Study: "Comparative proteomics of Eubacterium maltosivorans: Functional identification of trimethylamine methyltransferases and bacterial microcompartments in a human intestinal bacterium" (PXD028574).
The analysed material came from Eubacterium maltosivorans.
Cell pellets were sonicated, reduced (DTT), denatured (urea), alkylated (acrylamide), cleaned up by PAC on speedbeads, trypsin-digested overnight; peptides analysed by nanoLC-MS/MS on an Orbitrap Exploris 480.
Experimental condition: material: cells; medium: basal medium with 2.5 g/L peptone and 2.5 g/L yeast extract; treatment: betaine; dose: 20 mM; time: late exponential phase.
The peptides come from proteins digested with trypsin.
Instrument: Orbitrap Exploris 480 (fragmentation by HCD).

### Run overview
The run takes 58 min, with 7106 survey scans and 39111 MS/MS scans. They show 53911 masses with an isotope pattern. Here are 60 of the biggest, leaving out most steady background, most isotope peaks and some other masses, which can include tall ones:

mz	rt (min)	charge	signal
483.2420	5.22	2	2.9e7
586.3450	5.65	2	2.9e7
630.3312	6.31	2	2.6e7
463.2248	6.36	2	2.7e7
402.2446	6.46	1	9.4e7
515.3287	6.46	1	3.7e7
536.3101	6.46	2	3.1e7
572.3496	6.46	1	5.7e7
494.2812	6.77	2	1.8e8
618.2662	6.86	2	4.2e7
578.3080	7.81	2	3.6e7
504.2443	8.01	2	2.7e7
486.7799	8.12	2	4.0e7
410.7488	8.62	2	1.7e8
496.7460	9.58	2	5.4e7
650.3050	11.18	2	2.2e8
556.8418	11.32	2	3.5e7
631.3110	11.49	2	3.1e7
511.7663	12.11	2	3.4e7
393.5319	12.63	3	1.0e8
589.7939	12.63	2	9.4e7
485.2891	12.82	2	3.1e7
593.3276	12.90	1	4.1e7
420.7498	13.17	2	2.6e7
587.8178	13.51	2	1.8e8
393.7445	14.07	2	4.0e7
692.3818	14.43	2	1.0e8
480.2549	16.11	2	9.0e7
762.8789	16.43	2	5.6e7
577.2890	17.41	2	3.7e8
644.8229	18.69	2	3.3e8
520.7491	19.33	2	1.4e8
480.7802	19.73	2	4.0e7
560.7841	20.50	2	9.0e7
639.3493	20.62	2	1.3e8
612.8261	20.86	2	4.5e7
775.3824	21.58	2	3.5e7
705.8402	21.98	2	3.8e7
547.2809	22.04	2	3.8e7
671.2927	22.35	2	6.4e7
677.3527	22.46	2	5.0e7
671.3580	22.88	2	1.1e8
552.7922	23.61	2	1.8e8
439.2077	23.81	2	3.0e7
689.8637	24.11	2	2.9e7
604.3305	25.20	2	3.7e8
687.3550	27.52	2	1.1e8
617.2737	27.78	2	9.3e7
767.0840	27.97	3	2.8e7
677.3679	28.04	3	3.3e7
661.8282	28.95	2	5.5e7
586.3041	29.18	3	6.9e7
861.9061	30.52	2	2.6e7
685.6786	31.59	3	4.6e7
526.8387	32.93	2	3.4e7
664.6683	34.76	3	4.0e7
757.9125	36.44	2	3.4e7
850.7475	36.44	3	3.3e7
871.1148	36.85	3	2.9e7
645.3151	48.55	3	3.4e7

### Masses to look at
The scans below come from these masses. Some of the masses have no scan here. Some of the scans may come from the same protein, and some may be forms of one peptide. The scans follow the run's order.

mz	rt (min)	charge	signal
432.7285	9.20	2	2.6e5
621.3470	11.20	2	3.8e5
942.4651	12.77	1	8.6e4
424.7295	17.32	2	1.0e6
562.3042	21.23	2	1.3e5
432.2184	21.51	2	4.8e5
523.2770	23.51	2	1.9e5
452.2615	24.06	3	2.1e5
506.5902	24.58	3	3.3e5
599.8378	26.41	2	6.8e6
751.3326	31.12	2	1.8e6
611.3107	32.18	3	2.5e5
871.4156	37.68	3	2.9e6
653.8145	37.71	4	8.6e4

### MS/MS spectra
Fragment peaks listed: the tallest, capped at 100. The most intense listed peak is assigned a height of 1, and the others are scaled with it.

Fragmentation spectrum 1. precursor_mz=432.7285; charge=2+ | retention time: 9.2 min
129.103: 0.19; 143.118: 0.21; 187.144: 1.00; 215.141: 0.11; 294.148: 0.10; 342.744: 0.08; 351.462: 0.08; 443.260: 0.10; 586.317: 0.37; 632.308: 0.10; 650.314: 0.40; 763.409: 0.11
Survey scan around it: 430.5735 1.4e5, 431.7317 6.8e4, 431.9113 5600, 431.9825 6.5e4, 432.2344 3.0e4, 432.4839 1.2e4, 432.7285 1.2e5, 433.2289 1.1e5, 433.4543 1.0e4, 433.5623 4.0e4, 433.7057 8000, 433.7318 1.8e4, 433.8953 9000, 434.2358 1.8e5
Best hit: TLENLM(ox)K
Reliability: very strong, 98%
Next best: nothing close
From: Rubrerythrin family protein (CPZ25_011190, A0A4P9C8N2)
Identified fragments:
y2	294.148
y5	650.314
y6	763.409
b2	215.141
y1-H2O	129.103
y5-CH4SO	586.317
y5-H2O	632.308
a2	187.144

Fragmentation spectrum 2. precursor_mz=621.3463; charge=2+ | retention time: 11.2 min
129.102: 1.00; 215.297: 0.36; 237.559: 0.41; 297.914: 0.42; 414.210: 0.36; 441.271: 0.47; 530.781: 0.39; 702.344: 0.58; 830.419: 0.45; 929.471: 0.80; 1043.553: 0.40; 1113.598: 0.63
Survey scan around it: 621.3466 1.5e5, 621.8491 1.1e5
Best hit: KAIVQYYQTK
Reliability: strong, 90%
Next best: nothing close
From: alanine transaminase (CPZ25_008650, A0A4V1GLY4)
Identified fragments:
y5	702.344
y6	830.419
y7	929.471
y9	1113.598
y1-H2O	129.102

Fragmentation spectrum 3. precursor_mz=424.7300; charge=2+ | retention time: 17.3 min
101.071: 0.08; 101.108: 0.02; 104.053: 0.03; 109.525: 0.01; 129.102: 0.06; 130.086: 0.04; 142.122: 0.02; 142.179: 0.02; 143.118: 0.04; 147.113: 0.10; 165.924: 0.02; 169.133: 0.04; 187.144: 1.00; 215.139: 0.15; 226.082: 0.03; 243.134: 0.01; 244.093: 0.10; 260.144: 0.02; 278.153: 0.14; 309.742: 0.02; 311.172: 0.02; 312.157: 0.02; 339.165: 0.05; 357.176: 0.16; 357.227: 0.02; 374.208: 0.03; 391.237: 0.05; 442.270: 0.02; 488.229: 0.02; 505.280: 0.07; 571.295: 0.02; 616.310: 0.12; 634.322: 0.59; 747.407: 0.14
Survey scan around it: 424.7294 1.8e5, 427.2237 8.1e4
Relative to scan 1, this peptide measures about 16.00 Da lighter. Recurring here: scan 1's b2. Shifted by that mass: that scan's y2 to 278.153, y5 to 634.322, y6 to 747.407.
Best hit: TLENLMK
Reliability: very strong, 99%
Next best: nothing close
From: Rubrerythrin family protein (CPZ25_011190, A0A4P9C8N2)
Identified fragments:
y1	147.113
y2	278.153
y3	391.237
y4	505.280
y5	634.322
y6	747.407
y6^2+	374.208
b2	215.139
y1-H2O	129.102
y1-NH3	130.086
y2-H2O	260.144
y5-H2O	616.310
a2	187.144
int. EN-H2O	226.082
int. LE	243.134
int. EN	244.093
int. LEN-H2O	339.165
int. LEN	357.176
Imm-K	101.108
Imm-M	104.053

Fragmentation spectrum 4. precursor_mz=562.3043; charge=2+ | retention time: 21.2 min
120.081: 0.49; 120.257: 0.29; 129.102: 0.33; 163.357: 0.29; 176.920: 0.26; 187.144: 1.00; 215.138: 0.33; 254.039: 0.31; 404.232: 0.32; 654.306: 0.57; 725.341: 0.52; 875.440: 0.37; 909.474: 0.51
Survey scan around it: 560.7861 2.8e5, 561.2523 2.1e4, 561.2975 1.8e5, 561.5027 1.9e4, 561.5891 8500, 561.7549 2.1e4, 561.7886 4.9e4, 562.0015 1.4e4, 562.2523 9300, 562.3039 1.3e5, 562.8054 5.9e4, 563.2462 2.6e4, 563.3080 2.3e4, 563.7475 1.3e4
Best hit: TIAIAGTFDSK
Reliability: strong, 90%
Next best: nothing close
From: UPF0261 family protein (CPZ25_011265, A0A4P9CFC8)
Identified fragments:
y6	654.306
y7	725.341
y9	909.474
b2	215.138
y1-H2O	129.102
a2	187.144
Imm-F	120.081

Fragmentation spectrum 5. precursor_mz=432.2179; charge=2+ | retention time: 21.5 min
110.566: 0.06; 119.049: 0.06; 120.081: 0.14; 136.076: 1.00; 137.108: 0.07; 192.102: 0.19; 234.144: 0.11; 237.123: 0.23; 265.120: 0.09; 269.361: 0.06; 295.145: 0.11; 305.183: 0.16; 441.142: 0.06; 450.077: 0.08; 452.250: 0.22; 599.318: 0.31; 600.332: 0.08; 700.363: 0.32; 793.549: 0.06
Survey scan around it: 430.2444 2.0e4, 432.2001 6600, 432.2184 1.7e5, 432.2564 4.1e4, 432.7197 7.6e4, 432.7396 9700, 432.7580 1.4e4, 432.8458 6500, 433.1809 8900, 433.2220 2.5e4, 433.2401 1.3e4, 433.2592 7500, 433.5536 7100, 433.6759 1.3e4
Best hit: YTFFASK
Reliability: very strong, 99%
Next best: nothing close
From: Rubrerythrin family protein (CPZ25_011190, A0A4P9C8N2)
Identified fragments:
y2	234.144
y3	305.183
y4	452.250
y5	599.318
y6	700.363
b2	265.120
a2	237.123
int. FF	295.145
Imm-F	120.081
Imm-Y	136.076

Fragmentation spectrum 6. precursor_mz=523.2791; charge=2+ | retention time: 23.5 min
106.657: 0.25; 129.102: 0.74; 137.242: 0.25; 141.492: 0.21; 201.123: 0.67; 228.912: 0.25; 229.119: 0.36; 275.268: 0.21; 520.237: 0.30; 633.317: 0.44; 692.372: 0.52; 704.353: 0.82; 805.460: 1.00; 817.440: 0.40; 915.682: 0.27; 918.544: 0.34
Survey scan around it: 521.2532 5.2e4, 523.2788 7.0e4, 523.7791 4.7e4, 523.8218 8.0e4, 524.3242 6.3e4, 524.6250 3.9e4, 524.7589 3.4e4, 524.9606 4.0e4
Best hit: DILALDETR
Reliability: very strong, 99%
Next best: nothing close
From: 4Fe-4S dicluster domain-containing protein (CPZ25_019415, A0A4P9CCI3)
Identified fragments:
y4	520.237
y5	633.317
y6	704.353
y7	817.440
b2	229.119
a2	201.123

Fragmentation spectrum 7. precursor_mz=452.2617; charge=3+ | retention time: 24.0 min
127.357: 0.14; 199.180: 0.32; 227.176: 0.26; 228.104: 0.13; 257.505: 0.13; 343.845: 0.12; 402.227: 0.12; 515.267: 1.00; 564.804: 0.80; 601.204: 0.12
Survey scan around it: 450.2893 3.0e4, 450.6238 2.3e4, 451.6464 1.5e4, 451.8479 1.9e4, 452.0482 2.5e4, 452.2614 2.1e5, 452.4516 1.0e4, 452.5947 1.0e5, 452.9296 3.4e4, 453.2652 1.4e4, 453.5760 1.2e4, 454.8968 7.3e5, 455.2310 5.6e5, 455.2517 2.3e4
Best hit: LIVPELTEERR
Reliability: strong, 90%
Next best: nothing close
From: Ribosome-recycling factor (frr, A0A2A5TA57)
Identified fragments:
y6^2+	402.227
y8^2+	515.267
y9^2+	564.804
b2	227.176
a2	199.180

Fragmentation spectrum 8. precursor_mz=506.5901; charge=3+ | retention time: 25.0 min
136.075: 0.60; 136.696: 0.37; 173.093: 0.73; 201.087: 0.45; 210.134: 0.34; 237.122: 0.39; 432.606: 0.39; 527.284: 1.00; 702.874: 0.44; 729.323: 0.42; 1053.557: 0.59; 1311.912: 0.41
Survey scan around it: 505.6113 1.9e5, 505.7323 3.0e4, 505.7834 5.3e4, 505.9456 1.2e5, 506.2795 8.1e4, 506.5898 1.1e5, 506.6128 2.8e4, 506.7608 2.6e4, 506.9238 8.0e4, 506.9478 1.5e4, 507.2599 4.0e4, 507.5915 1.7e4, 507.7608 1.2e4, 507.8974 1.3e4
Best hit: AETYPEFYEKLK
Reliability: weak, 60%
Next best: nothing close
From: Type I-B CRISPR-associated protein Cas5 (cas5b, A0A4P9CC19), if the peptide is right
Identified fragments:
y8	1053.557
y8^2+	527.284
b2	201.087
a2	173.093
Imm-Y	136.075

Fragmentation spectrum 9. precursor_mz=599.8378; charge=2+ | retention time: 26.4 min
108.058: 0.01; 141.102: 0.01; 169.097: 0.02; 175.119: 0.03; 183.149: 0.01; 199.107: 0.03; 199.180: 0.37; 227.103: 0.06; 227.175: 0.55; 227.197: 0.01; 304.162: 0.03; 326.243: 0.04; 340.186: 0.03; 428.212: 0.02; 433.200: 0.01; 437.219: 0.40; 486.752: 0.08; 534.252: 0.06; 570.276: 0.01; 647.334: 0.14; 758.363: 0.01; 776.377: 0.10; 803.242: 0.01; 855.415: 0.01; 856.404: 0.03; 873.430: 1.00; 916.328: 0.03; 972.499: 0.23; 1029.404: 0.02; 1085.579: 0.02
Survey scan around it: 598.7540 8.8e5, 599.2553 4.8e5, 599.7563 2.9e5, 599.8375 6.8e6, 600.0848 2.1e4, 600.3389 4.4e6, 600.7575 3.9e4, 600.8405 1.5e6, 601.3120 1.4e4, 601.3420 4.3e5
Compared with scan 7, this peptide measures about 156.10 Da lighter. The peaks in common include scan 7's b2. Moved by the same mass, divided by the ion's charge: that scan's y8^2+ to 437.219 (y7^2+ here), y9^2+ to 486.752 (y8^2+ here).
Best hit: LIVPELTEER
Reliability: very strong, 99%
Next best: nothing close
From: Ribosome-recycling factor (frr, A0A2A5TA57)
Identified fragments:
y1	175.119
y2	304.162
y3	433.200
y4	534.252
y5	647.334
y6	776.377
y7	873.430
y7^2+	437.219
y8	972.499
y8^2+	486.752
y9	1085.579
b2	227.175
b3	326.243
y6-H2O	758.363
y7-H2O	855.415
y7-NH3	856.404
y7-H2O^2+	428.212
a2	199.180
int. PE-CO	199.107
int. PE	227.103
int. PEL	340.186
int. PELTE	570.276

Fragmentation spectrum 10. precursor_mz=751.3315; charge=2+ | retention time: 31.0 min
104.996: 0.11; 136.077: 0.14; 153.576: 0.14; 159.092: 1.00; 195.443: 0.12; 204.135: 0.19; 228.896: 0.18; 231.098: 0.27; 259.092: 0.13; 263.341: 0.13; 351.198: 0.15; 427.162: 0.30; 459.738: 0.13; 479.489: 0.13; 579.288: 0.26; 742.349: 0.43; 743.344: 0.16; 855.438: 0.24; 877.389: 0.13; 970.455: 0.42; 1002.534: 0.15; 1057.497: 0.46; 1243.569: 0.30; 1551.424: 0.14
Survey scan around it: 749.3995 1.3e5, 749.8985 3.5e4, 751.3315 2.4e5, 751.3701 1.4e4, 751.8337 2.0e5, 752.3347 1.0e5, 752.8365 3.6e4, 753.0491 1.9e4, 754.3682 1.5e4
Best hit: EEWSDLYNNFGK
Reliability: very strong, 99%
Next best: nothing close
From: Rubrerythrin family protein (CPZ25_011190, A0A4P9C8N2)
Identified fragments:
y2	204.135
y3	351.198
y5	579.288
y6	742.349
y7	855.438
y8	970.455
y9	1057.497
y10	1243.569
b2	259.092
b3-H2O	427.162
a2	231.098
Imm-Y	136.077
Imm-W	159.092

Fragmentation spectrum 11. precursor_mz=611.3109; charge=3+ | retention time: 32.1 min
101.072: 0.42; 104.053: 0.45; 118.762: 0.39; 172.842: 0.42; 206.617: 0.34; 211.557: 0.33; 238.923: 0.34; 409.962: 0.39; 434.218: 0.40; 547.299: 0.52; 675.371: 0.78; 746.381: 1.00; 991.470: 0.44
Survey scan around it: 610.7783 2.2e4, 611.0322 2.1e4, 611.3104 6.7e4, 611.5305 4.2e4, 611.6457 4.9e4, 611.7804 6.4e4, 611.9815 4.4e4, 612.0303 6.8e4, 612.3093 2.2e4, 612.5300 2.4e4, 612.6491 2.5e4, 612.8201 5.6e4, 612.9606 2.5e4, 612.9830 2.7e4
Best hit: AGTIQQIEGGMAQLQMR
Reliability: strong, 90%
Next best: nothing close
From: Type I-B CRISPR-associated protein Cas5 (cas5b, A0A4P9CC19)
Identified fragments:
y3	434.218
y4	547.299
y5	675.371
y9	991.470
a2	101.072
Imm-M	104.053

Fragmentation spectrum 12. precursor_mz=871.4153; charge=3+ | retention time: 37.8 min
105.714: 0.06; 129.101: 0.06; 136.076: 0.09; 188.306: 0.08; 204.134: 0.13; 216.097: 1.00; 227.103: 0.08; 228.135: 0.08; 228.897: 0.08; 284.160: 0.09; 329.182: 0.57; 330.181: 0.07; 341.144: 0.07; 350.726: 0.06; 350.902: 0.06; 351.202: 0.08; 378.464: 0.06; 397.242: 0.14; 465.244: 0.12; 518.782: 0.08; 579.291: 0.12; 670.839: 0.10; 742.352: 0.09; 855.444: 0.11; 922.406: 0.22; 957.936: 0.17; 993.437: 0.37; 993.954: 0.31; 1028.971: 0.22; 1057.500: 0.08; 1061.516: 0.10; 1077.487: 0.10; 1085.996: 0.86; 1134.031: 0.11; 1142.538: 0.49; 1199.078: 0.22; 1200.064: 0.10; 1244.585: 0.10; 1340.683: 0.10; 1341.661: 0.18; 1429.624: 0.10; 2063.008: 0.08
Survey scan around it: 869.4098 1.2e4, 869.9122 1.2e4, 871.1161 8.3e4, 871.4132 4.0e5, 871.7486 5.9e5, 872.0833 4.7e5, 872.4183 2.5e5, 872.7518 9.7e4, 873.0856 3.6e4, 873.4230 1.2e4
Against scan 10, this peptide measures about 1110.58 Da heavier. Recurring here: that scan's y2, y3, y5, y6, y7 and y9.
Best hit: TNLINAAAGEREEWSDLYNNFGK
Reliability: very strong, 99%
Next best: nothing close
From: Rubrerythrin family protein (CPZ25_011190, A0A4P9C8N2)
Identified fragments:
y2	204.134
y3	351.202
y4	465.244
y5	579.291
y6	742.352
y7	855.444
y9	1057.500
y15^2+	922.406
y16^2+	957.936
y17^2+	993.437
y18^2+	1028.971
y19^2+	1085.996
y20^2+	1142.538
y21^2+	1199.078
b2	216.097
b3	329.182
y1-H2O	129.101
y19-NH3^2+	1077.487
y20-NH3^2+	1134.031
int. NL	228.135
Imm-Y	136.076

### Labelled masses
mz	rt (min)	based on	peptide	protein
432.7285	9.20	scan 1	TLENLM(ox)K	Rubrerythrin family protein (A0A4P9C8N2)
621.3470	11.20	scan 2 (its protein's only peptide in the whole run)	KAIVQYYQTK	alanine transaminase (A0A4V1GLY4) (rests on one peptide)
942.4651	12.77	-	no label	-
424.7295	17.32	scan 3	TLENLMK	Rubrerythrin family protein (A0A4P9C8N2)
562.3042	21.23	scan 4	TIAIAGTFDSK	UPF0261 family protein (A0A4P9CFC8)
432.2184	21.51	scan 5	YTFFASK	Rubrerythrin family protein (A0A4P9C8N2)
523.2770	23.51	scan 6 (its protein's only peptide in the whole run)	DILALDETR	4Fe-4S dicluster domain-containing protein (A0A4P9CCI3) (rests on one peptide)
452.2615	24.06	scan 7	LIVPELTEERR	frr
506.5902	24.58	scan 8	AETYPEFYEKLK (uncertain)	cas5b, if the peptide is right
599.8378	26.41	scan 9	LIVPELTEER	frr
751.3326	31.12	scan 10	EEWSDLYNNFGK	Rubrerythrin family protein (A0A4P9C8N2)
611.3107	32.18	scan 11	AGTIQQIEGGMAQLQMR	cas5b
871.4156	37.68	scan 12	TNLINAAAGEREEWSDLYNNFGK	Rubrerythrin family protein (A0A4P9C8N2)
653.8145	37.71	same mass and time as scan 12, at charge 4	TNLINAAAGEREEWSDLYNNFGK	Rubrerythrin family protein (A0A4P9C8N2)

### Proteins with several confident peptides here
- Scans 1, 3, 5, 10 and 12: 4 peptides of Rubrerythrin family protein (CPZ25_011190, A0A4P9C8N2). These scans cover residues 9-15, 27-33 and 93-115 of its 199 residues.
- Scans 7 and 9: 2 peptides of Ribosome-recycling factor (frr, A0A2A5TA57). These scans cover residues 100-110 of its 185 residues.